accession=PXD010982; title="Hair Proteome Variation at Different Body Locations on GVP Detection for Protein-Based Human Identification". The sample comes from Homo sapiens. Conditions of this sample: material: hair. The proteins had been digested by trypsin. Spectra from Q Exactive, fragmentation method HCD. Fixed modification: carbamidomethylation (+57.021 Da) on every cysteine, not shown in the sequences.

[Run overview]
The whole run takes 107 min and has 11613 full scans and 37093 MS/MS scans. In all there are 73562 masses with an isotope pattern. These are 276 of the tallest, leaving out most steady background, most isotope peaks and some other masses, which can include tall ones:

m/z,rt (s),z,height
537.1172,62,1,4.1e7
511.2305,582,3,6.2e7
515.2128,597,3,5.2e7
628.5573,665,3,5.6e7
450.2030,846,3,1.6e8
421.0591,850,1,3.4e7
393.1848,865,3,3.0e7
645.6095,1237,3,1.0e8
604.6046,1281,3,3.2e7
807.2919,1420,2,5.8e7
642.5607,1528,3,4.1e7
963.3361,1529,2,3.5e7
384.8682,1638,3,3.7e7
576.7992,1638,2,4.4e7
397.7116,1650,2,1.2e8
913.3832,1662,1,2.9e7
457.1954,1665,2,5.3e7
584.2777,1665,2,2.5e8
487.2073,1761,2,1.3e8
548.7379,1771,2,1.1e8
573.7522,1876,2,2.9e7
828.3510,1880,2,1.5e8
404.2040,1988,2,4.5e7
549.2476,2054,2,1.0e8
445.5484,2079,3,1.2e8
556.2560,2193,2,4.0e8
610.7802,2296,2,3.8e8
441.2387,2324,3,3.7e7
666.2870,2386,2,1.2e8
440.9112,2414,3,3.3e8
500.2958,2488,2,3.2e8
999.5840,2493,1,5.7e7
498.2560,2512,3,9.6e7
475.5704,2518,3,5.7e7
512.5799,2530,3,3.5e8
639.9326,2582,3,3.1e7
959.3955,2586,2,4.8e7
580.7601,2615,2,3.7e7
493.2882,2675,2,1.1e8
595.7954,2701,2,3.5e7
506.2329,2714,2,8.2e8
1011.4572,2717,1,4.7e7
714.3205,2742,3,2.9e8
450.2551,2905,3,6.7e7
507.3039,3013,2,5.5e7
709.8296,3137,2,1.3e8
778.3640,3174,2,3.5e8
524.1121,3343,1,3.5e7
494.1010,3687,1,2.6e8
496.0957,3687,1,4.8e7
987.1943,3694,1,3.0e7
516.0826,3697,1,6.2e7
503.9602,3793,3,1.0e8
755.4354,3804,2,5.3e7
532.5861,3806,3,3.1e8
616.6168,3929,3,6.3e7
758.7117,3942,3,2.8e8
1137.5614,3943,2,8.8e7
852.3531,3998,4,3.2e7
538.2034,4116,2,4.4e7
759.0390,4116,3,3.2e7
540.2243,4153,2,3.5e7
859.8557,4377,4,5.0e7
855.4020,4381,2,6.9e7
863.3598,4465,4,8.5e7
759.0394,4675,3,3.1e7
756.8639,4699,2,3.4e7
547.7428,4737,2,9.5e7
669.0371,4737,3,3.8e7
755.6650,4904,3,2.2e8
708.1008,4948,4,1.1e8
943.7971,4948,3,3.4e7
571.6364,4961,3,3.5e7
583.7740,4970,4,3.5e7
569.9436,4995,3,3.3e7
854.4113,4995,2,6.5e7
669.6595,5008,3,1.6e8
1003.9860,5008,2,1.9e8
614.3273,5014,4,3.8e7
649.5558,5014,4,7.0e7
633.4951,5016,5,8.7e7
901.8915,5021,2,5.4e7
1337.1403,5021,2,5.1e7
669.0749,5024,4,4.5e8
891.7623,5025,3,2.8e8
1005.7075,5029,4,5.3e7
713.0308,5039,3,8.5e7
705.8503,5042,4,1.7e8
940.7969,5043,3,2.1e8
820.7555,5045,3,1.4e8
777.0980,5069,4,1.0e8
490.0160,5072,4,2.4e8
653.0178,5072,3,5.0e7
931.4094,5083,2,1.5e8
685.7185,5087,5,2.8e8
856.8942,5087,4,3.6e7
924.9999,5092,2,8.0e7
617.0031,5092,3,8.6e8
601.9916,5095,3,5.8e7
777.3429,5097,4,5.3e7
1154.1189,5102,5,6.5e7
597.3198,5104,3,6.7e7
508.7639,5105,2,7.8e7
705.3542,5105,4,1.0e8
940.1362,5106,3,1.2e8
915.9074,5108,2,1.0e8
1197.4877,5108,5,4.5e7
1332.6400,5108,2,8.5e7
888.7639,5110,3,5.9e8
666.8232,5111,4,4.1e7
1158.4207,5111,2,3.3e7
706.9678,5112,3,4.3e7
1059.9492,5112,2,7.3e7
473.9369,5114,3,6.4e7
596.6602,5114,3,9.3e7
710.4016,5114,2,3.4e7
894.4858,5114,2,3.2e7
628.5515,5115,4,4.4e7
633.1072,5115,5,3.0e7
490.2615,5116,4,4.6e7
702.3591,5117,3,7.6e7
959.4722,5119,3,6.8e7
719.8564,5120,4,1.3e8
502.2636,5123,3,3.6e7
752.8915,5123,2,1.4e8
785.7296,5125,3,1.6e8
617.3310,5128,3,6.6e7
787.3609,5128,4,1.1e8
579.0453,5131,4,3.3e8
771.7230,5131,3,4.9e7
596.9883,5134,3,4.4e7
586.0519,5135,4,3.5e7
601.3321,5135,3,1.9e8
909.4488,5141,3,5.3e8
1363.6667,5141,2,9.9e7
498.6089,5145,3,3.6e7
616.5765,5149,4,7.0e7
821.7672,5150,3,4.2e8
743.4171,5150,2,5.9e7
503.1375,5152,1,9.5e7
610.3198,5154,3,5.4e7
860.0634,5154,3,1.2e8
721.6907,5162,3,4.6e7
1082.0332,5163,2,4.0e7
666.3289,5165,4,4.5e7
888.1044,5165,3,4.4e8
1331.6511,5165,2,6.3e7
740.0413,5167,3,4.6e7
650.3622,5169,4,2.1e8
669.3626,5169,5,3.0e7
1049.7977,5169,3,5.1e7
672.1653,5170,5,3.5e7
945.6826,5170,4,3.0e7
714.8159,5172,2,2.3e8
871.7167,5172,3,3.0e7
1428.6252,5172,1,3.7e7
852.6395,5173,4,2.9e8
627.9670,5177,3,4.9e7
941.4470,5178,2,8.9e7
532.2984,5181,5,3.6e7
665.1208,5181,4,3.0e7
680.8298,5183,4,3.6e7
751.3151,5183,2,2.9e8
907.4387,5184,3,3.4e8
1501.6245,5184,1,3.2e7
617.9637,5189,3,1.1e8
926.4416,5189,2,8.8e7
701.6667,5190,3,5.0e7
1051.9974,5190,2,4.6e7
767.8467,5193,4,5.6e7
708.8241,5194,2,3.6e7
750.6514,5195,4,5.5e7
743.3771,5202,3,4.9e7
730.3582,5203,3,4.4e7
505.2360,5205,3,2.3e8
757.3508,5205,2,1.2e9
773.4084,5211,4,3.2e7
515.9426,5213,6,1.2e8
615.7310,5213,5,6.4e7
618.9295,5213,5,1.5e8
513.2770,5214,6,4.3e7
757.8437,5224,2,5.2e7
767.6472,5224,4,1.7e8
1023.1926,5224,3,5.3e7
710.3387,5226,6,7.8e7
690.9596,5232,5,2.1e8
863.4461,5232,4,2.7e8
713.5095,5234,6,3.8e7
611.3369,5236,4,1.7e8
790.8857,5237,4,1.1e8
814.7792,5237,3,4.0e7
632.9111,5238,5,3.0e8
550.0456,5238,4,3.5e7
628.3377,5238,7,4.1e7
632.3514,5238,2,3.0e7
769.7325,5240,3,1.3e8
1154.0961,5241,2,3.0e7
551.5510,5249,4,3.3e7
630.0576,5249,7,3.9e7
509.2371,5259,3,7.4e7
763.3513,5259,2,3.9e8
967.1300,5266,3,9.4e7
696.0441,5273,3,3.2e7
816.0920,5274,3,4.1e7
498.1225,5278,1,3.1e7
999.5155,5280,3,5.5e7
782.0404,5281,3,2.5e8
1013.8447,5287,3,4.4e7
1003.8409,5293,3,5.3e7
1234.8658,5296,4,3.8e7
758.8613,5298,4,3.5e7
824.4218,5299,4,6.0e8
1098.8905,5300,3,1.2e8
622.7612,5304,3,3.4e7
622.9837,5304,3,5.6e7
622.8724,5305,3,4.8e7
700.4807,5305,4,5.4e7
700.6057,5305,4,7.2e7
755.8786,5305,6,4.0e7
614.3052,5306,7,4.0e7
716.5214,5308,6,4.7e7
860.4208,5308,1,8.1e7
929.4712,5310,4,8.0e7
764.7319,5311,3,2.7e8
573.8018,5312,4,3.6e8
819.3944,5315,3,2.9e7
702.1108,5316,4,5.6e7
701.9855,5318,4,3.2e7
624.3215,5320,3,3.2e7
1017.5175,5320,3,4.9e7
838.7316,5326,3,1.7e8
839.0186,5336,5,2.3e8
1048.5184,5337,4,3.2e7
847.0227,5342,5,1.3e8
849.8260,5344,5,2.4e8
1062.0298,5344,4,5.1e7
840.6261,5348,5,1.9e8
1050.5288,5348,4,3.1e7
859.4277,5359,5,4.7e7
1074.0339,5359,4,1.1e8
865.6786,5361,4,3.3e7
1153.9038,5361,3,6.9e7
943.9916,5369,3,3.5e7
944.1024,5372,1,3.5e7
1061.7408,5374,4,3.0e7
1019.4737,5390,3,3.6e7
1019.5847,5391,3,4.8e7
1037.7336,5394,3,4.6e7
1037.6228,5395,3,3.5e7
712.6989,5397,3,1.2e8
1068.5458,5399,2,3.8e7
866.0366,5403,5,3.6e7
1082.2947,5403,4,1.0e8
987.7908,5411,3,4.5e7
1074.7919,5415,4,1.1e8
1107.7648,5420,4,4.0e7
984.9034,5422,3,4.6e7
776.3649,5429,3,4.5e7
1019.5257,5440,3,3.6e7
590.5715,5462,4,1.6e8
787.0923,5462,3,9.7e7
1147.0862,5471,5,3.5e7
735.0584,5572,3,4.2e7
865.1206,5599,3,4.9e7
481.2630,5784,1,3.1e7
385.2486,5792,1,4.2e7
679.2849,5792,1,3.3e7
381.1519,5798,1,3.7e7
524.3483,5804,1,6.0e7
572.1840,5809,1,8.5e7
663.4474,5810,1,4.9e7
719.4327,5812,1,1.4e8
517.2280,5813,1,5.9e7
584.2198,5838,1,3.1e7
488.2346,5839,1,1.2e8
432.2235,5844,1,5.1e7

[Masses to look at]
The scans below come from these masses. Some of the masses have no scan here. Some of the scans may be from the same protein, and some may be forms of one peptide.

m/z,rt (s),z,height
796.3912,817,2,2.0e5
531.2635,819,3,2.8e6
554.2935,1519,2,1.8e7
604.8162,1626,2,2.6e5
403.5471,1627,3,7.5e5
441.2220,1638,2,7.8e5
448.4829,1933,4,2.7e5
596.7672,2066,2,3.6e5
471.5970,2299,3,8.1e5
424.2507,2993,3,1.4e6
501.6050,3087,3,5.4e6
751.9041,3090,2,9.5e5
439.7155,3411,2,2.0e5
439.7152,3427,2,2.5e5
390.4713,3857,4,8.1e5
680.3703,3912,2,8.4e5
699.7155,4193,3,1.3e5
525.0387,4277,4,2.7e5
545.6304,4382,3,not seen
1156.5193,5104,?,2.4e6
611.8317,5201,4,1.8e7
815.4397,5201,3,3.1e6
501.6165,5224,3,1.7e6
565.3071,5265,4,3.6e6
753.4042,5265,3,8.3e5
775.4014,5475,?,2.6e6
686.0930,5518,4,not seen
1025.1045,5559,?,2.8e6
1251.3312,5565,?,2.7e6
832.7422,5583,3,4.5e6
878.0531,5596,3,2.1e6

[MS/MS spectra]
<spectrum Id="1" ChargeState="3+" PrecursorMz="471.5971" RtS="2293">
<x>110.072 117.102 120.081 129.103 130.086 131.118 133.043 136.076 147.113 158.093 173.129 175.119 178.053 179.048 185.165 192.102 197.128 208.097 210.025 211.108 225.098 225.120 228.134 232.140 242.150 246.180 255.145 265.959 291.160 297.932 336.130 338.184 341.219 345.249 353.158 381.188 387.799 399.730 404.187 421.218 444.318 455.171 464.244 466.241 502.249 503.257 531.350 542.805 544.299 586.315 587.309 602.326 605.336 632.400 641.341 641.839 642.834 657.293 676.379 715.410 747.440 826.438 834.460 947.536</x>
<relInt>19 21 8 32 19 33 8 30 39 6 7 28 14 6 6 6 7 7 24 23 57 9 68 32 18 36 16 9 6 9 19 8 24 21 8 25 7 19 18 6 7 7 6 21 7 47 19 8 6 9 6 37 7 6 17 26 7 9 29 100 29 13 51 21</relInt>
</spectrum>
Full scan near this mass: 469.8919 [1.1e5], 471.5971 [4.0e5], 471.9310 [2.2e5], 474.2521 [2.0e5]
Identified fragments: y8 834.460; y1 147.113; y2 246.180; y1-H2O 129.103; y12-NH3++ 641.839; y3 345.249; b4 466.241; y9 947.536; y5 531.350; y1-NH3 130.086; imm. H 110.072; b2 242.150; y12-H2O++ 641.341; y11++ 586.315; b2-NH3 225.120; y10++ 542.805; int(SHI) 338.184; int(QSH) 353.158; y4 444.318; y3++ 173.129; y6 632.400
Peptide matches:
1. LQSHISDTSVVVK 99%
Source protein: Keratin, type II cuticular Hb6 (KRT86, O43790) (or a close relative)

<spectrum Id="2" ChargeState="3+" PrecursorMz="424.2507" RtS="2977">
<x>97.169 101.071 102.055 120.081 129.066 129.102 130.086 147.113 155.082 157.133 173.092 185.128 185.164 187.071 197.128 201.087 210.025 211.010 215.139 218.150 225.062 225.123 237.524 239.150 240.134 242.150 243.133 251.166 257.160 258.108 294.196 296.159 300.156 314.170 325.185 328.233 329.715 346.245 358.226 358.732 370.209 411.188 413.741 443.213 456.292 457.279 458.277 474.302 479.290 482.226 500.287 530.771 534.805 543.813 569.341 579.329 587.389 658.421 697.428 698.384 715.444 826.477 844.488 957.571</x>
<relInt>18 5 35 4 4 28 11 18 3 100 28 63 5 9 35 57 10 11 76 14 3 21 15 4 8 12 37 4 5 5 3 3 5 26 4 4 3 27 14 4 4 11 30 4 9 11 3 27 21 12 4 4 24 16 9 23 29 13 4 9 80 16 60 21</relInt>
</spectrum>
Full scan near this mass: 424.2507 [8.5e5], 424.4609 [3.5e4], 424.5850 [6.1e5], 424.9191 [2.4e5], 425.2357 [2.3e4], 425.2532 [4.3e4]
Identified fragments: a2 157.133; y7 715.444; int(EL-CO) 215.139; b2 185.128; y8 844.488; int(AE) 201.087; int(EL) 243.133; imm. E 102.055; y8-H2O++ 413.741; y5 587.389; y1-H2O 129.102; int(AE-CO) 173.092; y3 346.245; y4 474.302; b3 314.170; y10-H2O++ 534.805; y11++ 579.329; y9++ 479.290; int(EL-H2O) 225.123; y9 957.571; y1 147.113; y10++ 543.813; y8-H2O 826.477; y2 218.150; y7++ 358.226; y6 658.421; int(LQ) 242.150; y4-NH3 457.279; y1-NH3 130.086; int(EG) 187.071; y4-H2O 456.292; imm. Q 101.071; int(QK) 257.160; int(EGA) 258.108; int(LEG) 300.156; int(GA) 129.066; int(GALQ) 370.209; int(AELE) 443.213; y3-H2O 328.233; y6++ 329.715; b3-H2O 296.159; y5++ 294.196
Peptide matches:
1. LAELEGALQKAK 99%
Source protein: Keratin, type II cuticular Hb6 (KRT86, O43790) (or a close relative)

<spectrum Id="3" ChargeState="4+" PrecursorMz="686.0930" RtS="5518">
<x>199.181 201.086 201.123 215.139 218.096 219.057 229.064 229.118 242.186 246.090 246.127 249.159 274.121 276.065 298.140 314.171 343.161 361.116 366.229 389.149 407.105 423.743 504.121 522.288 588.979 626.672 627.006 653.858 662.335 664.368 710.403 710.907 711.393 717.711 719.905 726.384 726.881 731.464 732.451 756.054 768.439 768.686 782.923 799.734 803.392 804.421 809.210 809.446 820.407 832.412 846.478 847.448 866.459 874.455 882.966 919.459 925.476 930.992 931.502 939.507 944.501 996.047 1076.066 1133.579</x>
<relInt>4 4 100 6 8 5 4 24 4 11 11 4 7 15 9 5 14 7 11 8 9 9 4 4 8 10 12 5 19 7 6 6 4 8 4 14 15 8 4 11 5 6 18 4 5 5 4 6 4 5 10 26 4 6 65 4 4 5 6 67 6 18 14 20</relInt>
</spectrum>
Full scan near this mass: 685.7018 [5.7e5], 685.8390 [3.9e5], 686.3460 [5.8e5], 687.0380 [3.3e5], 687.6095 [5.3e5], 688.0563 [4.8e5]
Identified fragments: a2 201.123; y16++ 939.507; y15++ 882.966; y14++ 847.448; b2 229.118; y19++ 1133.579; y11++ 662.335; y13++ 782.923; y17++ 996.047; int(DC) 276.065; y12++ iso1 726.881; b3 343.161; y12++ 726.384; y18++ 1076.066; y16+++ iso1 627.006; y19+++ 756.054; int(CI-CO) 246.127; int(NM) 246.090; y6++ 366.229; y7 846.478; y16+++ 626.672; y7++ 423.743; int(MDC) 407.105; int(NM-CO) 218.096; y15+++ 588.979; y18+++ 717.711; int(DCI) 389.149; int(CI) 274.121; int(NMD) 361.116; y17+++ 664.368; y15-NH3++ 874.455; int(IAE) 314.171; y16-NH3++ 930.992; y20+++ 799.734; int(AE) 201.086; int(IK) 242.186; y13+++ 522.288
Peptide matches:
1. DLNMDCIIAEIKAQYDDIVTRSR selected as M+2 99%
Source protein: Keratin, type II cuticular Hb6 (KRT86, O43790) (or a close relative)

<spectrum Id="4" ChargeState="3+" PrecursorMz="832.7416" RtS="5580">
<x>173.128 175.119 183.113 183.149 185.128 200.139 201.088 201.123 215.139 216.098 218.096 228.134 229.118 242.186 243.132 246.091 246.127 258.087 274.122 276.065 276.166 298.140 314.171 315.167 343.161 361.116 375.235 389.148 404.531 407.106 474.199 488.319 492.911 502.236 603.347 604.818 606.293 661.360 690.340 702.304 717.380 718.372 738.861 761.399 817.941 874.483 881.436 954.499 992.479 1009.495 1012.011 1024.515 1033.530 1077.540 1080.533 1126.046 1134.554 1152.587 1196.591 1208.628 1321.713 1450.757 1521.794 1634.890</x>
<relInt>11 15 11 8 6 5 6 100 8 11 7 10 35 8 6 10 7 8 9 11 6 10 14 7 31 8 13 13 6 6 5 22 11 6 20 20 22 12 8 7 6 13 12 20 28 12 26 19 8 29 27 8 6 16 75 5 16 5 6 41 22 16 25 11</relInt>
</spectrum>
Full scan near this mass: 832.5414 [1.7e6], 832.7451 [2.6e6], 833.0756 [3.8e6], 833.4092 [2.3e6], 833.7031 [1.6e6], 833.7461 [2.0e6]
Identified fragments: a2 201.123; y9 1080.533; y10 1208.628; b2 229.118; b3 343.161; y8 1009.495; y14++ 817.941; y17++ 1012.011; y7 881.436; y13 1521.794; y11 1321.713; y4 488.319; y13++ 761.399; y5 603.347; y10++ 604.818; y16++ 954.499; y12 1450.757; y18++ 1077.540; y19++ 1134.554; y1 175.119; int(IAE) 314.171; int(DCI) 389.148; y6 718.372; y3 375.235; y11++ 661.360; y15++ 874.483; int(DC) 276.065; int(NM) 246.091; int(LN) 228.134; int(CI) 274.122; int(IK) 242.186; int(NMD) 361.116; int(EI-CO) 215.139; int(NM-CO) 218.096; a3 315.167; int(CI-CO) 246.127; int(AE) 201.088; int(IA) 185.128; y2 276.166; int(DCII) 502.236; int(MDC) 407.106; int(EI) 243.132; y19-NH3++ 1126.046; int(KA) 200.139; b4 474.199
Peptide matches:
1. DLNMDCIIAEIKAQYDDIVTR 99%
Source protein: Keratin, type II cuticular Hb6 (KRT86, O43790) (or a close relative)

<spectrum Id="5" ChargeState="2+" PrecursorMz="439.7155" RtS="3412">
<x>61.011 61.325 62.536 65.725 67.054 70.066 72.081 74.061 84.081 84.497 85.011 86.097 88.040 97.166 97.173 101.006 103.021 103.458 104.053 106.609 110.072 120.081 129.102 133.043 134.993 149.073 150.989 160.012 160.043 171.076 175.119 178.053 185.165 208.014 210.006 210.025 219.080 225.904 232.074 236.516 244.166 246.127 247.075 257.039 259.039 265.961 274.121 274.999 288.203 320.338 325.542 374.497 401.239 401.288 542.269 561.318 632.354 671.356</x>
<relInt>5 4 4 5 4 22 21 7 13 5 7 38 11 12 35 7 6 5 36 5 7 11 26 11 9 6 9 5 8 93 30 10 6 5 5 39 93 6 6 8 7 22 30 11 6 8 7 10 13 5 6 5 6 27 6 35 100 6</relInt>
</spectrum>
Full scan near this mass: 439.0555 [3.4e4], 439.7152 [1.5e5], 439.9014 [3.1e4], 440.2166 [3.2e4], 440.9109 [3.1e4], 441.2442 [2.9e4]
Identified fragments: y5 632.354; a2 219.080; imm. L/I 86.097; imm. M 104.053; y4 561.318; y1 175.119; b2 247.075; y3 401.288; int(CL-CO) 246.127; y2 288.203; imm. C(cam) 133.043; a1 88.040; int(CL) 274.121; int(AC) 232.074
Peptide matches:
1. DMACLIR 98%
Source protein: Keratin, type II cuticular Hb6 (KRT86, O43790) (or a close relative)

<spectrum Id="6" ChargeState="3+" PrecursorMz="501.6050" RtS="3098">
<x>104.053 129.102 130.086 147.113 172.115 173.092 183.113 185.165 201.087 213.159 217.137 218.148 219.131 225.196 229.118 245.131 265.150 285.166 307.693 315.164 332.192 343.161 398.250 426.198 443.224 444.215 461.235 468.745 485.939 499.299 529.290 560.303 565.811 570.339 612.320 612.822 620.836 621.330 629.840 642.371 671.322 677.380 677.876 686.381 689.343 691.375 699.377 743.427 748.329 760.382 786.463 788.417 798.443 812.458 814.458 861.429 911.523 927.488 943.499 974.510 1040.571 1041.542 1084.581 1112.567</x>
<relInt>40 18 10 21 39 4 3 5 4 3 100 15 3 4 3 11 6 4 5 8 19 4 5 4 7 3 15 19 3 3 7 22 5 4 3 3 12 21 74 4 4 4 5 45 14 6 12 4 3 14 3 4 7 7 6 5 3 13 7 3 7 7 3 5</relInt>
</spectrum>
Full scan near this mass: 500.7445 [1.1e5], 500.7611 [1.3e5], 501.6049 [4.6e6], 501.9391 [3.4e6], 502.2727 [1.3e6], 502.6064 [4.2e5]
Identified fragments: a2 217.137; y11++ 629.840; y12++ 686.381; imm. M 104.053; y5 560.303; y11-NH3++ 621.330; y1 147.113; y3 332.192; y1-H2O 129.102; y2 218.148; y4 461.235; y7 760.382; y6 689.343; y11-H2O++ 620.836; b2 245.131; y1-NH3 130.086; y3-NH3 315.164; b4 529.290; b8 943.499; y4-H2O 443.224; b4++ 265.150; b7 814.458; y12-H2O++ iso1 677.876; y10++ 565.811; y8 861.429; int(IQR) 398.250; int(AE) 201.087; b5 642.371; y12-H2O++ 677.380; b6 743.427; int(VEN) 343.161; int(QR) 285.166; int(TA) 173.092; int(QRLT) 499.299; int(EV) 229.118; a7 786.463; y9 974.510
Peptide matches:
1. MIQRLTAEVENAK 99%
Source protein: Keratin, type II cuticular Hb6 (KRT86, O43790) (or a close relative)

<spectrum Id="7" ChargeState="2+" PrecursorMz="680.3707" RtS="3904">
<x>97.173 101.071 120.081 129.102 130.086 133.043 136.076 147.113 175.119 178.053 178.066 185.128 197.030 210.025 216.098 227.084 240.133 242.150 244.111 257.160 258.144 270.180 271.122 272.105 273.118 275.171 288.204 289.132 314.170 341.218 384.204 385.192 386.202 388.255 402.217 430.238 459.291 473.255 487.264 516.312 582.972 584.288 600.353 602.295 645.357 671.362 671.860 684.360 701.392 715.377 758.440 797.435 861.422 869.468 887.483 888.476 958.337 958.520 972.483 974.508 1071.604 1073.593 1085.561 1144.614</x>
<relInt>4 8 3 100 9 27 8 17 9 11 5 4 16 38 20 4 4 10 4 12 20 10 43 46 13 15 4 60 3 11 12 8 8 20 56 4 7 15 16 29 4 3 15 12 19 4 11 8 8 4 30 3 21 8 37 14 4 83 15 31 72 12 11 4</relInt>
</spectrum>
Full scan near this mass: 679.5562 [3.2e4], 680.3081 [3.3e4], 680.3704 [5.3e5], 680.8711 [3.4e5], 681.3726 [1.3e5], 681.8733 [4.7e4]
Identified fragments: y1-H2O 129.102; y9 958.520; y10 1071.604; b2 289.132; b3 402.217; b2-NH3 272.105; b2-H2O 271.122; y8 887.483; y7 758.440; y5 516.312; a1 133.043; y2-NH3 258.144; y3 388.255; y6 645.357; y1 147.113; y11++ 600.353; b9 972.483; y2 275.171; b4 473.255; y2-H2O 257.160; b3-H2O 384.204; b5 602.295; b10 1085.561; precursor-NH3++ 671.860; int(LQ) 242.150; y1-NH3 130.086; b3-NH3 385.192; y8-H2O 869.468; imm. Q 101.071; y4 459.291; int(LA) 185.128; b6 715.377; precursor-H2O++ 671.362; int(LAE) 314.170; b5-H2O 584.288
Peptide matches:
1. CKLAELEGALQK 99%
Source protein: Keratin, type II cuticular Hb6 (KRT86, O43790) (or a close relative)
Probably co-isolated: NTGIICTIGPASR (2+), giving y1 175.119; b2 216.098; b3 273.118; b4 386.202; y4 430.238; y5 487.264; y7 701.392; y8 861.422; y9 974.508; y11 1144.614

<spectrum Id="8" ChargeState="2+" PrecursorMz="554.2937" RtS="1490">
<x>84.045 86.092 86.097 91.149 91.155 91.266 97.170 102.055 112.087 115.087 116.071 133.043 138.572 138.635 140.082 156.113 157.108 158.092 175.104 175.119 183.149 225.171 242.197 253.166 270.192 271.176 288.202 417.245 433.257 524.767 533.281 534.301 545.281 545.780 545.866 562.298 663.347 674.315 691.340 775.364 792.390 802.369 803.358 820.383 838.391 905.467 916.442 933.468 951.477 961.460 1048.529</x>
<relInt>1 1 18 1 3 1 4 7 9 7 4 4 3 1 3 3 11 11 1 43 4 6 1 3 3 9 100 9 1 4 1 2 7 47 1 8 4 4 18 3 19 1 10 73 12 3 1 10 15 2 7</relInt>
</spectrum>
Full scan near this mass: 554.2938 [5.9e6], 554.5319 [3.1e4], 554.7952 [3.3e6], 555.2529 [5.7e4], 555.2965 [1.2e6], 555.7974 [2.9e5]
Identified fragments: y2 288.202; b6 820.383; precursor-NH3++ 545.780; y1 175.119; a6 792.390; imm. L/I 86.097; b5 691.340; y7 951.477; y6 838.391; y1-H2O 157.108; y1-NH3 158.092; b7 933.468; b6-NH3 803.358; imm. R-NH3 112.087; y2-NH3 271.176; y3 417.245; b4 562.298; imm. E 102.055; a5 663.347; b5-NH3 674.315; a7 905.467; b2 270.192; b2-NH3 253.166; a4 534.301; b7-NH3 916.442; imm. E-H2O 84.045; b3 433.257; b6-H2O 802.369; a2 242.197
Peptide matches:
1. RLYEEEIR 99%
Source protein: Keratin, type II cuticular Hb6 (KRT86, O43790) (or a close relative)

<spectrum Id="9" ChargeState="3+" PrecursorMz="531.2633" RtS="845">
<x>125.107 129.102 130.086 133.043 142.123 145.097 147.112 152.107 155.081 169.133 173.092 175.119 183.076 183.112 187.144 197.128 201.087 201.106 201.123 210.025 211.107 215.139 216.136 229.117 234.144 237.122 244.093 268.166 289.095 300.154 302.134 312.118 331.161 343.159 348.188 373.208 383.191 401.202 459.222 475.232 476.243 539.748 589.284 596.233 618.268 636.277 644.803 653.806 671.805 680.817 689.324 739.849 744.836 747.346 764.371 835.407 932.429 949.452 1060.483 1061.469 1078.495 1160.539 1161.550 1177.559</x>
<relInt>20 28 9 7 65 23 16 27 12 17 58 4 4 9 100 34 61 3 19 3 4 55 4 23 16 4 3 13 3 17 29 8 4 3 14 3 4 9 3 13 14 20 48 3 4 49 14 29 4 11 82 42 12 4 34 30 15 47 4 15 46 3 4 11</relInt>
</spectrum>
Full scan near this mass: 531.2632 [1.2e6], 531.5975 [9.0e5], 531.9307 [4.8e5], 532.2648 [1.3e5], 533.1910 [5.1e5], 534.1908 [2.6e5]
Identified fragments: a2 187.144; y12++ 689.324; int(AE) 201.087; int(TA) 173.092; b2 215.139; y5 636.277; y10++ 589.284; y8 949.452; y9 1078.495; y13++ 739.849; b2-H2O 197.128; y6 764.371; y7 835.407; int(TAE) 302.134; y11++ 653.806; y1-H2O 129.102; int(TA-CO) 145.097; int(EV) 229.117; y9++ 539.748; int(EV-CO) 201.123; int(AEV) 300.154; y2 234.144; y1 147.112; y9-NH3 1061.469; y8-NH3 932.429; y3 348.188; y11-H2O++ 644.803; y4 476.243; b3-H2O 268.166; y8++ 475.232; int(TA-H2O) 155.081; y10 1177.559; y12-NH3++ 680.817; y1-NH3 130.086; int(TAEV) 401.202; imm. C(cam) 133.043; y10-NH3 iso1 1161.550; y9-H2O 1060.483; y2-H2O 216.136; int(AE-H2O) 183.076; y3-NH3 331.161; y5-H2O 618.268; y6-NH3 747.346; int(EV-H2O) 211.107; int(EN) 244.093; y4-NH3 459.222; y10-NH3 1160.539; int(VEN) 343.159; int(CQ) 289.095
Peptide matches:
1. LTAEVENAKCQNSK 99%
Source protein: Keratin, type II cuticular Hb6 (KRT86, O43790) (or a close relative)

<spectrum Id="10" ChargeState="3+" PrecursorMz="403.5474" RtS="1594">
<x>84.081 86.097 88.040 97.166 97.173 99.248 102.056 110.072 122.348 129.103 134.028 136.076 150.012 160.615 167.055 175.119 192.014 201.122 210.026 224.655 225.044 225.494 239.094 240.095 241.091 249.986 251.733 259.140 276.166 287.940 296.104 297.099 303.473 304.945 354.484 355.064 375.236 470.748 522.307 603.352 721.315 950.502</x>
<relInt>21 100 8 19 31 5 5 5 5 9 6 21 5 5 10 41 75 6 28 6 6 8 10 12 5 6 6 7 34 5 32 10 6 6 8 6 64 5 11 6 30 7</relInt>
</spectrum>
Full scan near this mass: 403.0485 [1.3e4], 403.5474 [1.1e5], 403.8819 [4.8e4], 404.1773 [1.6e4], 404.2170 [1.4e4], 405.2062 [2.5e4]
Against scan 4, this peptide measures about 1287.58 Da lighter. Recurring here: scan 4's y1, y2, y3 and y5.
Identified fragments: imm. L/I 86.097; y3 375.236; y1 175.119; y2 276.166; b6 721.315; imm. K-NH3 84.081; imm. Y 136.076; imm. D 88.040; y2-NH3 259.140; y5 603.352; int(VT) 201.122
Peptide matches:
1. KAQYDDIVTR 99%
Source protein: Keratin, type II cuticular Hb6 (KRT86, O43790) (or a close relative)

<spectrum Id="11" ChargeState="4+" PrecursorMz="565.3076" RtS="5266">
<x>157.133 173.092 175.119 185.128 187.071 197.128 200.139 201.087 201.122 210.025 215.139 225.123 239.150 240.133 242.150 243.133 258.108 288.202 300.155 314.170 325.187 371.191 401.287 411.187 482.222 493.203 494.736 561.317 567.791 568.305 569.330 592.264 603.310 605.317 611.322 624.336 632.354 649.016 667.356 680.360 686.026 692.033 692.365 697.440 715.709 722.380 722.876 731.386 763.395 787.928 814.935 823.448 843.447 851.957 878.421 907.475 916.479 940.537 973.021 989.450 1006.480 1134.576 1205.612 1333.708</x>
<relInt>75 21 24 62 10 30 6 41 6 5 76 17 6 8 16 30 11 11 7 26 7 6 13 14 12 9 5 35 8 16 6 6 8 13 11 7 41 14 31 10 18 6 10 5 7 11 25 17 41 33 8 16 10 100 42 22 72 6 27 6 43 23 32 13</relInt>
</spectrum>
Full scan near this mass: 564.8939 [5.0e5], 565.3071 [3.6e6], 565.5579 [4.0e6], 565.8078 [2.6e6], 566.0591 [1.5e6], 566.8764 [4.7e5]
Compared with scan 2, this peptide measures about 987.47 Da heavier. Shared peaks include that scan's b2 and b3. Shifted by that mass, divided by the ion's charge: that scan's y1 to 1134.576 (y9 here), y2 to 1205.612 (y10 here), y3 to 1333.708 (y11 here), y5++ to 787.928 (y13++ here), y6++ to 823.448 (y14++ here).
Identified fragments: y15++ 851.957; int(EL-CO) 215.139; a2 157.133; y16++ 916.479; b2 185.128; y8 1006.480; y7 878.421; int(AE) 201.087; y5 632.354; y6 763.395; y4 561.317; y13++ 787.928; y10 1205.612; y11++ 667.356; int(EL) 243.133; y17++ 973.021; b3 314.170; y12-NH3++ 722.876; y1 175.119; y9 1134.576; int(AE-CO) 173.092; int(EL-H2O) 225.123; y12++ 731.386; y15+++ 568.305; y14++ 823.448; int(LQ) 242.150; y17+++ 649.016; y11 1333.708; y3 401.287; y2 288.202; y12-H2O++ 722.380; int(EGA) 258.108; y16+++ 611.322; int(EG) 187.071; y18+++ iso1 692.365; y15-NH3++ 843.447; y9++ 567.791; y14-NH3++ 814.935; y10++ 603.310; y19+++ 715.709; int(LEG) 300.155; y8-NH3 989.450; int(LEGA) 371.191; y18+++ 692.033; int(KA) 200.139; y8-H2O++ 494.736
Peptide matches:
1. LAELEGALQKAKQDMACLIR 99%
Source protein: Keratin, type II cuticular Hb6 (KRT86, O43790) (or a close relative)

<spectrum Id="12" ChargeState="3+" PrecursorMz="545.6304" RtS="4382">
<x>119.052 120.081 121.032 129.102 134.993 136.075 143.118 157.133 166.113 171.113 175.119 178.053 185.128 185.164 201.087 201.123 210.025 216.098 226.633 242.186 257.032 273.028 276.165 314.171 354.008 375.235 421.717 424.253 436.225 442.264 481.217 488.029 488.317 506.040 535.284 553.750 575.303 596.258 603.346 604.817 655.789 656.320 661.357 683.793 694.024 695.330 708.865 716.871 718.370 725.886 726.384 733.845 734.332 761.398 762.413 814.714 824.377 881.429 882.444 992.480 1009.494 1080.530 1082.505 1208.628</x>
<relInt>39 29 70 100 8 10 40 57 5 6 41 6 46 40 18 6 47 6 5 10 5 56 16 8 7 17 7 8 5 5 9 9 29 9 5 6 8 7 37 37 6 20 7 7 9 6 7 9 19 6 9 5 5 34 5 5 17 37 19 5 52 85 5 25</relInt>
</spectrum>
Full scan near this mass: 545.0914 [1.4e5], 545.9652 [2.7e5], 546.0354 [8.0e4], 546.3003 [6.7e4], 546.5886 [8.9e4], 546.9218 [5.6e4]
Compared with scan 10, this peptide measures about 426.25 Da heavier. Recurring here: that scan's y1, y2, y3 and y5.
Identified fragments: y9 1080.530; a2 157.133; y8 1009.494; b2 185.128; y1 175.119; y5 603.346; y7 881.429; y10++ 604.817; y13++ 761.398; y4 488.317; y10 1208.628; y6 718.370; int(AE) 201.087; y3 375.235; y2 276.165; imm. Y 136.075; int(IK) 242.186; y12-H2O++ 716.871; y12++ iso1 726.384; b3 314.171; y11++ 661.357; int(VT) 201.123; y12++ 725.886; int(AEIK) 442.264
Peptide matches:
1. IAEIKAQYDDIVTR 99%
Source protein: Keratin, type II cuticular Hb6 (KRT86, O43790) (or a close relative)

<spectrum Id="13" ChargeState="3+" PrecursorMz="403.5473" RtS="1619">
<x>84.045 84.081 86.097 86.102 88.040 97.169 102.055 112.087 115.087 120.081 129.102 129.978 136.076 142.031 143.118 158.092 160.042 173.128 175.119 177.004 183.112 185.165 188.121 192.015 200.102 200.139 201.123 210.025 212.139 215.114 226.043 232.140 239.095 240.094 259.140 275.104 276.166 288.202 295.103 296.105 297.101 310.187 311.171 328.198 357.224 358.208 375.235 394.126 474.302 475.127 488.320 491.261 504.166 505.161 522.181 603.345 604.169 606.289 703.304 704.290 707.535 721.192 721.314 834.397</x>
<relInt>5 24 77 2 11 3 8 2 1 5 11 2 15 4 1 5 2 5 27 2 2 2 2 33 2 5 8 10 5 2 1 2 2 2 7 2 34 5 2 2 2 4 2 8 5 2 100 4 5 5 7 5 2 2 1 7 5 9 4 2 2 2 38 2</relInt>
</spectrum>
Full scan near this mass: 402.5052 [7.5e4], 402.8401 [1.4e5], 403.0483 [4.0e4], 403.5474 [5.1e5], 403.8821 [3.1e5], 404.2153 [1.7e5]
Same precursor as scan 10 and at about the same time. The peaks in common include that scan's b6, y1, y2, y3 and y5.
Identified fragments: y3 375.235; imm. L/I 86.097; b6 721.314; y2 276.166; y1 175.119; imm. K-NH3 84.081; imm. Y 136.076; imm. D 88.040; b5 606.289; int(VT) 201.123; b3 328.198; y4 488.320; y5 603.345; y2-NH3 259.140; int(VT-CO) 173.128; y1-NH3 158.092; y3-H2O 357.224; imm. Q-NH3 84.045; b4 491.261; b2 200.139; b6-H2O 703.304; b3-H2O 310.187; int(YDD) 394.126; int(AQ) 200.102; b2-NH3 183.112; imm. R-NH3 112.087; b7 834.397; y3-NH3 358.208; b6-NH3 704.290; b3-NH3 311.171; y3++ 188.121; int(QYDD) 522.181
Peptide matches:
1. KAQYDDIVTR 99%
Source protein: Keratin, type II cuticular Hb6 (KRT86, O43790) (or a close relative)

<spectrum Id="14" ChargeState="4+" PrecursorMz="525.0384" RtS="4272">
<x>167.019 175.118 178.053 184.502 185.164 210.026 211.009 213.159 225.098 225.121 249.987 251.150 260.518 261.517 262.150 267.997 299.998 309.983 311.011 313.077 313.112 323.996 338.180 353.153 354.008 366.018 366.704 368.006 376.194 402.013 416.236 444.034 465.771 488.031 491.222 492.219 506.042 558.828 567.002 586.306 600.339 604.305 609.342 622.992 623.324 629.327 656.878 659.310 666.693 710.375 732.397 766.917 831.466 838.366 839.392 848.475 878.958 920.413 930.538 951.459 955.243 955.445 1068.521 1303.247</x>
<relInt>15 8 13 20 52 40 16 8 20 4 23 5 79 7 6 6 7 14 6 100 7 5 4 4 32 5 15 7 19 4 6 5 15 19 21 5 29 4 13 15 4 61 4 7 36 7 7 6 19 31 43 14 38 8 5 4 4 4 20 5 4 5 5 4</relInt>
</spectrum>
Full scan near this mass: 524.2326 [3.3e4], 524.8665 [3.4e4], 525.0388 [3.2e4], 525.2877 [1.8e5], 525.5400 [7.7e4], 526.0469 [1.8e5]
Identified fragments: y5 604.305; a2 185.164; y6 732.397; y7 831.466; y13++ 710.375; y4 491.222; int(SH) 225.098; y8 930.538; y18+++ 666.693; y3 376.194; y6++ 366.704; y16+++ 586.306; y8++ 465.771; y14++ 766.917; b2 213.159; y1 175.118; y7++ 416.236; y2 262.150; int(HI) 251.150; b10 1068.521; int(QSH) 353.153; y11-H2O++ 600.339; y11++ 609.342; int(SHI) 338.180; y16++ 878.958; y10++ 558.828
Peptide matches:
1. VLQSHISDTSVVVKLDNSR 99%
Source protein: Keratin, type II cuticular Hb6 (KRT86, O43790) (or a close relative)

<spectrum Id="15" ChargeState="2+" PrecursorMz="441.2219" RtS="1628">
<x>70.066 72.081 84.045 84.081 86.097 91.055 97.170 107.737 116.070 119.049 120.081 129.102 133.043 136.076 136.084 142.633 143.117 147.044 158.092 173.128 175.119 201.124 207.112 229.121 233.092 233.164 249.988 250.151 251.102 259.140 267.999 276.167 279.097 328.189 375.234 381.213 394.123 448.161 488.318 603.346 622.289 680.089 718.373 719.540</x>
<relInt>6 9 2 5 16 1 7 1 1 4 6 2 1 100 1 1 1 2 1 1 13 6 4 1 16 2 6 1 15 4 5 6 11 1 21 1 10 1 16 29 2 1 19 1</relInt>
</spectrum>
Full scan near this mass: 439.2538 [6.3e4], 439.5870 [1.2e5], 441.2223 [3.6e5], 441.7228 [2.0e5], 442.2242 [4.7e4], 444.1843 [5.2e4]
Compared with scan 13, this peptide measures about 327.19 Da lighter. Shared peaks include that scan's y1, y2, y3, y4 and y5. Shifted by that mass: that scan's b5 to 279.097 (b2 here), b6 to 394.123 (b3 here).
Identified fragments: imm. Y 136.076; y5 603.346; y3 375.234; y6 718.373; y4 488.318; imm. L/I 86.097; a2 251.102; y1 175.119; b2 279.097; b3 394.123; imm. V 72.081; y2 276.167; int(VT) 201.124; y2-NH3 259.140; y1-NH3 158.092; int(VT-CO) 173.128; int(DIV) 328.189
Peptide matches:
1. YDDIVTR 99%
Source protein: Keratin, type II cuticular Hb6 (KRT86, O43790) (or a close relative)

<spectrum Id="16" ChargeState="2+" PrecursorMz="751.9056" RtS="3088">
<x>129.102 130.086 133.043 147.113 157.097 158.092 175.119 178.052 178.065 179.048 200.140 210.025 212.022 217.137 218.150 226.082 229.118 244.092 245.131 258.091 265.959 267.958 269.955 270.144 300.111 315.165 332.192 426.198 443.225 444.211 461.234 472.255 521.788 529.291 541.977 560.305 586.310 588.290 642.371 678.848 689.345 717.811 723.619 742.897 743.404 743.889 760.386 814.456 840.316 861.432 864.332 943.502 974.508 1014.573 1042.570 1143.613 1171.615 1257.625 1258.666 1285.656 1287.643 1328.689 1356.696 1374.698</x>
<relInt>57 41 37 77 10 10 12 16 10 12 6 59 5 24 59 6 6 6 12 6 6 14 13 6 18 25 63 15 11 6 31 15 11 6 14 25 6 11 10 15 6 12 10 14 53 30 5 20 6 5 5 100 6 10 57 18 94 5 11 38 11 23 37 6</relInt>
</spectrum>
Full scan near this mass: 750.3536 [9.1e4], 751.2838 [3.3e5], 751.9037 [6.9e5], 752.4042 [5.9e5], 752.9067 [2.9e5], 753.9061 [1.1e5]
The same neutral mass as scan 6, in a different charge state and at about the same time. The peaks in common include that scan's y2, y3, y4, y5, y6, y7, y8 and y9.
Identified fragments: b8 943.502; b10 1171.615; y1 147.113; y3 332.192; y2 218.150; b9 1042.570; y1-H2O 129.102; y1-NH3 130.086; b11 1285.656; b12 1356.696; y4 461.234; y5 560.305; y3-NH3 315.165; a2 217.137; a12 1328.689; b7 814.456; a10 1143.613; b12++ 678.848; b8++ 472.255; precursor-H2O++ 742.897; b2 245.131; y4-H2O 443.225; y11 1258.666; b9++ 521.788; a9 1014.573; b5 642.371; int(EN-H2O) 226.082; b10++ 586.310; int(EN) 244.092; y4-NH3 444.211; y6 689.345; b4 529.291; y9 974.508; y2-H2O 200.140; int(EV) 229.118; y8 861.432; y7 760.386
Peptide matches:
1. MIQRLTAEVENAK 99%
Source protein: Keratin, type II cuticular Hb6 (KRT86, O43790) (or a close relative)

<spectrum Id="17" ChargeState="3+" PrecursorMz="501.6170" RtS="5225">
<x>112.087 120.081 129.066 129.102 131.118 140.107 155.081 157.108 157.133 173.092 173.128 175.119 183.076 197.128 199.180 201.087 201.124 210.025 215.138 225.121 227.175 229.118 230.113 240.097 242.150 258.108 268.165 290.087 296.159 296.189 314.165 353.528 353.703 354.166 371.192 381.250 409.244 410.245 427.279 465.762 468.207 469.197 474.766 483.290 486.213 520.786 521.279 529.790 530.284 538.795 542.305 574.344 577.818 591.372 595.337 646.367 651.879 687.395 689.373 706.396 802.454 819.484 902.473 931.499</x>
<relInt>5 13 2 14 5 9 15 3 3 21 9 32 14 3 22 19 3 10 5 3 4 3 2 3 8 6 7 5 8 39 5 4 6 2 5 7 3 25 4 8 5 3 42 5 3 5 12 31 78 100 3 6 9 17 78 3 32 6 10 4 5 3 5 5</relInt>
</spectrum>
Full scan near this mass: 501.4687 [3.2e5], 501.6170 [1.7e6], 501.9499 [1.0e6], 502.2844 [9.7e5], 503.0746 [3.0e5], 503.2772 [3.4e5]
Identified fragments: y8++ 538.795; y9++ 595.337; y8-NH3++ 530.284; y7++ 474.766; y4++ 296.189; y1 175.119; y10++ 651.879; y8-H2O++ 529.790; y6++ 410.245; int(LI-CO) 199.180; a2 173.092; b2 201.087; y4 591.372; b2-H2O 183.076; imm. F 120.081; y5-NH3 689.373; y7-H2O++ 465.762; int(IQ) 242.150; b3-H2O 296.159; y11++ 687.395; y4-NH3 574.344; int(QE) 258.108; y5++ 353.703; imm. R-NH3 112.087; y7-NH3 931.499; y6-NH3 802.454; int(IQE) 371.192; y5 706.396; y3-NH3 427.279; int(LI) 227.175; y6 819.484; int(QE-H2O) 240.097; b4-H2O 409.244; int(ID-CO) 201.124; int(ID) 229.118; y1-H2O 157.108; int(QE-CO) 230.113
Peptide matches:
1. EALIQEIDFLRR 99%
Source protein: Keratin, type II cuticular Hb6 (KRT86, O43790) (or a close relative)

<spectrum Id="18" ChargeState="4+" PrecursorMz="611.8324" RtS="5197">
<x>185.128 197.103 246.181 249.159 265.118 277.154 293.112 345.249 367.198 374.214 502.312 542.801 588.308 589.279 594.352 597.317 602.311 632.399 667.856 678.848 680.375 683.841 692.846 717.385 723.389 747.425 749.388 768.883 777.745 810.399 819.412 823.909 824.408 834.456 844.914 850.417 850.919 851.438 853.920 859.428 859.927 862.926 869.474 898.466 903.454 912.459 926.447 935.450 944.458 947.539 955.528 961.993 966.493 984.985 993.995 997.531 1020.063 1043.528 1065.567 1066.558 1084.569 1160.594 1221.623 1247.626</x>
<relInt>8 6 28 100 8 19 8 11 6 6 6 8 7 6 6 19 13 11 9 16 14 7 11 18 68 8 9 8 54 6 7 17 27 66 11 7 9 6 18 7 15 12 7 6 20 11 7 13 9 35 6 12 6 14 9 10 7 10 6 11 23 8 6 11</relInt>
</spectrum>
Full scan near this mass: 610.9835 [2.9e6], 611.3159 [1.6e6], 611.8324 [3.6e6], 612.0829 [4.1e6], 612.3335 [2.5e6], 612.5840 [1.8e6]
Compared with scan 1, this peptide measures about 1031.53 Da heavier. Shared peaks include that scan's y2, y3, y6, y8, y9 and y10++.
Identified fragments: a2 249.159; y19+++ 723.389; y8 834.456; y20+++ 777.745; y9 947.539; y2 246.181; b2 277.154; y18+++ 680.375; y6 632.399; y3 345.249; b12++ 749.388; y7 747.425; int(YE-CO) 265.118; int(YE) 293.112; y10++ 542.801; y18++ 1020.063; y16+++ 594.352; y7++ 374.214
Peptide matches:
1. LYEEEIRVLQSHISDTSVVVK 99%
Source protein: Keratin, type II cuticular Hb6 (KRT86, O43790) (or a close relative)

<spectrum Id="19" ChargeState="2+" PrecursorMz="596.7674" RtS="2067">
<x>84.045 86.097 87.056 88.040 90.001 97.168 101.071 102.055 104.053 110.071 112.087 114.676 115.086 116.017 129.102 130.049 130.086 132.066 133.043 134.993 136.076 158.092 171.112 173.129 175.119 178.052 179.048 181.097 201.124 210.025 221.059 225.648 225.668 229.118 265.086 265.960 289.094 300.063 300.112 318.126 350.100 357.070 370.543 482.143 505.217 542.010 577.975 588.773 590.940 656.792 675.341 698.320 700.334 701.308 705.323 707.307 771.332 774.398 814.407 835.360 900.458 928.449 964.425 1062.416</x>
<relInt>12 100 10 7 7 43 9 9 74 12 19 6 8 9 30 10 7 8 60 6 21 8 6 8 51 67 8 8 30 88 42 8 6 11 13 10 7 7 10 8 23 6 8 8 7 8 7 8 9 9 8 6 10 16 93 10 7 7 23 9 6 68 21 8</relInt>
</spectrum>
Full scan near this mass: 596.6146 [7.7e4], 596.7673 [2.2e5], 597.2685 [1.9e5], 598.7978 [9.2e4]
Identified fragments: imm. L/I 86.097; imm. M 104.053; b8 928.449; a2 201.124; b7 814.407; y8 964.425; imm. R-NH3 112.087; y2 265.086; b2 229.118; imm. N 87.056; y9-NH3 1062.416; imm. D 88.040; a8 900.458
Peptide matches:
1. LDNSRDLNMD 50%
Source protein: Keratin, type II cuticular Hb6 (KRT86, O43790) (or a close relative), if the peptide is right

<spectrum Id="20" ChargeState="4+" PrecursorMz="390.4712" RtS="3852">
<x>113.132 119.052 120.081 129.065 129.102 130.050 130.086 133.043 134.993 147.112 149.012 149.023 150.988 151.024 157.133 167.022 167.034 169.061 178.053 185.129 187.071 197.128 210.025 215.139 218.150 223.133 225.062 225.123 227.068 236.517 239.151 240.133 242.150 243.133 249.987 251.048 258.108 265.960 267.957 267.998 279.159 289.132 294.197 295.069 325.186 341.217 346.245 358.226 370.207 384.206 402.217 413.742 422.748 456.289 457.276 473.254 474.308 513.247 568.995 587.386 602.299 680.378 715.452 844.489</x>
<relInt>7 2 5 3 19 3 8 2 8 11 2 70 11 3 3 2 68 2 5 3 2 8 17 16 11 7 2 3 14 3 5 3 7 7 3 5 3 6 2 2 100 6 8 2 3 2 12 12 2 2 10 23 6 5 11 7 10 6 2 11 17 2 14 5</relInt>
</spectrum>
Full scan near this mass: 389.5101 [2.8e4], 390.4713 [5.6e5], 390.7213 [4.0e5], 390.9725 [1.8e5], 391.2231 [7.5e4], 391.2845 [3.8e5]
Against scan 7, this peptide measures about 199.13 Da heavier. The peaks in common include that scan's b2, b3, b4, b5 and y1. Moved by the same mass: scan 7's y2 to 474.308 (y4 here), y3 to 587.386 (y5 here), y5 to 715.452 (y7 here), y6 to 844.489 (y8 here).
Identified fragments: y8-H2O++ 413.742; y1-H2O 129.102; b5 602.299; y7 715.452; y7++ 358.226; y3 346.245; y4-NH3 457.276; y5 587.386; y1 147.112; y2 218.150; y4 474.308; b3 402.217; y5++ 294.197; y1-NH3 130.086; b4 473.254; int(GAL) 242.150; y8++ 422.748; b2 289.132; y7+++ 239.151; y4-H2O 456.289; y8 844.489; int(EGA) 258.108; a1 133.043; int(GALQ) 370.207; b3-H2O 384.206
Peptide matches:
1. CKLAELEGALQKAK 99%
Source protein: Keratin, type II cuticular Hb6 (KRT86, O43790) (or a close relative)

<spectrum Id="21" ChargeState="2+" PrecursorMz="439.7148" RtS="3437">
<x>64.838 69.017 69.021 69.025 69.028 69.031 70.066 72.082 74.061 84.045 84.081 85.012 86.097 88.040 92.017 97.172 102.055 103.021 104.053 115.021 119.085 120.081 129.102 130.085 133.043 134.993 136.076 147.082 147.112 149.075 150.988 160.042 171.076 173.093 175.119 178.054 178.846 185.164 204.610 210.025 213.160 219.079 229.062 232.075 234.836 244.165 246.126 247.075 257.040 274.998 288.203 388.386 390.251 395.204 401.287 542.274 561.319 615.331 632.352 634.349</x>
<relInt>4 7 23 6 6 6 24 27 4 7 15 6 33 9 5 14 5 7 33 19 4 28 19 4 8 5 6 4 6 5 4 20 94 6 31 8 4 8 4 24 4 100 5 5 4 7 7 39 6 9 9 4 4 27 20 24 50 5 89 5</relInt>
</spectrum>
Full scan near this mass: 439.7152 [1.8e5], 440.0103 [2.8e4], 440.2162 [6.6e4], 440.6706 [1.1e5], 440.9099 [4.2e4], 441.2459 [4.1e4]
Same precursor as scan 5 and at about the same time. Recurring here: scan 5's b2, y1, y2, y3, y4 and y5.
Identified fragments: a2 219.079; y5 632.352; y4 561.319; b2 247.075; imm. L/I 86.097; imm. M 104.053; y1 175.119; y3 401.287; a1 88.040; y2 288.203; imm. C(cam) 133.043; y5-NH3 615.331; int(AC) 232.075; b2-H2O 229.062
Peptide matches:
1. DMACLIR 98%
Source protein: Keratin, type II cuticular Hb6 (KRT86, O43790) (or a close relative)

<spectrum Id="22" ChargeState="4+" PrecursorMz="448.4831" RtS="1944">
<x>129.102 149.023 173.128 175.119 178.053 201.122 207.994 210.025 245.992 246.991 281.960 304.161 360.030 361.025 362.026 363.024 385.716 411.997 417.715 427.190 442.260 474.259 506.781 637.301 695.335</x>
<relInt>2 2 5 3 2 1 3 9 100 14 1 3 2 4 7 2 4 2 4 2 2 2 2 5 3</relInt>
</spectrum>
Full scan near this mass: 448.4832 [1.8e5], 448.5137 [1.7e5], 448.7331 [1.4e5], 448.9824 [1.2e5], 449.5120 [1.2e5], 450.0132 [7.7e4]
Identified fragments: y6++ 417.715; y6-CH4SO++ 385.716; y2 304.161; y1 175.119; y7-CH4SO++ 442.260; y7++ 474.259
Peptide matches:
1. TKEEINELNRM[Oxidation]IQ[Deamidated]R 50%
2. TKEEINELN[Deamidated]RM[Oxidation]IQR 10%
Source protein: Keratin, type II cuticular Hb6 (KRT86, O43790) (or a close relative), if the peptide is right

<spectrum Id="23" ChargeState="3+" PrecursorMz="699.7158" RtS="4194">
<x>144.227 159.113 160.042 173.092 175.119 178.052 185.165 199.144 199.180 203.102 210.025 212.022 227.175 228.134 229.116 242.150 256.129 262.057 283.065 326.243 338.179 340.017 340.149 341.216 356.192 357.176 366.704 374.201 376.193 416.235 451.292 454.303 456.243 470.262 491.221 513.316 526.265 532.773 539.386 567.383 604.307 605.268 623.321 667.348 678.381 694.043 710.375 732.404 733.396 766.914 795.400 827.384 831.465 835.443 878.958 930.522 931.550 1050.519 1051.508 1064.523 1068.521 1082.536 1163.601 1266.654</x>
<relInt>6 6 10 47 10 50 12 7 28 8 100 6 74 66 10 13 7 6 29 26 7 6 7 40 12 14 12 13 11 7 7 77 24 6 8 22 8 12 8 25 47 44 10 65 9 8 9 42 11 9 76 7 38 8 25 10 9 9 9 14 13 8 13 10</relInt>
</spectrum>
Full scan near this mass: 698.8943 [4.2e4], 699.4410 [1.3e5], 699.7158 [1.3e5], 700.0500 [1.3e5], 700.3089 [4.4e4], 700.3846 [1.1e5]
Same neutral mass as scan 14, at another charge. The peaks in common include scan 14's y6, y6++, y7, y7++, y8, y13++, y14++ and y16++.
Identified fragments: y5 604.307; y6 732.404; b3 341.216; y7 831.465; y16++ 878.958; b10 1068.521; y6++ 366.704; a2 185.165; y3 376.193; b12 1266.654; y8 930.522; y1 175.119; b10-H2O 1050.519; y14++ 766.914; y13++ 710.375; b10-NH3 1051.508; b6 678.381; y4 491.221; precursor-NH3+++ 694.043; b10-NH3++ 526.265; y15++ 835.443; y7++ 416.235; int(SHI) 338.179
Peptide matches:
1. VLQSHISDTSVVVKLDNSR 98%
Source protein: Keratin, type II cuticular Hb6 (KRT86, O43790) (or a close relative)

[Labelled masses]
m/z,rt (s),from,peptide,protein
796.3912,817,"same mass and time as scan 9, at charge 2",LTAEVENAKCQNSK,KRT86 (or a close relative)
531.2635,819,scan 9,LTAEVENAKCQNSK,KRT86 (or a close relative)
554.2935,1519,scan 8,RLYEEEIR,KRT86 (or a close relative)
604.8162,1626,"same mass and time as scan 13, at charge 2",KAQYDDIVTR,KRT86 (or a close relative)
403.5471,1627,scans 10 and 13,KAQYDDIVTR,KRT86 (or a close relative)
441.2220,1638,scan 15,YDDIVTR,KRT86 (or a close relative)
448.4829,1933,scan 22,TKEEINELNRM[Oxidation]IQ[Deamidated]R (only a guess),"KRT86 (or a close relative), if the peptide is right"
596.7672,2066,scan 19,LDNSRDLNMD (uncertain),"KRT86 (or a close relative), if the peptide is right"
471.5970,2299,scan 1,LQSHISDTSVVVK,KRT86 (or a close relative)
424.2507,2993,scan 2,LAELEGALQKAK,KRT86 (or a close relative)
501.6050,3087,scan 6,MIQRLTAEVENAK,KRT86 (or a close relative)
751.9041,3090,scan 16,MIQRLTAEVENAK,KRT86 (or a close relative)
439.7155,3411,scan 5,DMACLIR,KRT86 (or a close relative)
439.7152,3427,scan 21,DMACLIR,KRT86 (or a close relative)
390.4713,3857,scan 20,CKLAELEGALQKAK,KRT86 (or a close relative)
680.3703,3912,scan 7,CKLAELEGALQK,KRT86 (or a close relative)
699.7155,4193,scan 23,VLQSHISDTSVVVKLDNSR,KRT86 (or a close relative)
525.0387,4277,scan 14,VLQSHISDTSVVVKLDNSR,KRT86 (or a close relative)
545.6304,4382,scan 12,IAEIKAQYDDIVTR,KRT86 (or a close relative)
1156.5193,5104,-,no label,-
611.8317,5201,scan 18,LYEEEIRVLQSHISDTSVVVK,KRT86 (or a close relative)
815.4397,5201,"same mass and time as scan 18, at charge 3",LYEEEIRVLQSHISDTSVVVK,KRT86 (or a close relative)
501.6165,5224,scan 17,EALIQEIDFLRR,KRT86 (or a close relative)
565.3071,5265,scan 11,LAELEGALQKAKQDMACLIR,KRT86 (or a close relative)
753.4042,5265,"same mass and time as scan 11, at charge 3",LAELEGALQKAKQDMACLIR,KRT86 (or a close relative)
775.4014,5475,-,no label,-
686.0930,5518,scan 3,DLNMDCIIAEIKAQYDDIVTRSR selected as M+2,KRT86 (or a close relative)
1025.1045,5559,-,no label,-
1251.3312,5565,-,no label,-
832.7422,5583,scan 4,DLNMDCIIAEIKAQYDDIVTR,KRT86 (or a close relative)
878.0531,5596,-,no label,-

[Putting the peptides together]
- Scans 1, 2, 3, 4, 5, 6, 7, 8, 9, 10, 11, 12, 13, 14, 15, 16, 17, 18, 20, 21 and 23: 17 peptides of Keratin, type II cuticular Hb6 (KRT86, O43790). These scans cover residues 230-290, 328-345 and 366-387 of its 486 residues. 16 of the peptides could also come from a close relative. Scans 19 and 22 may belong here too.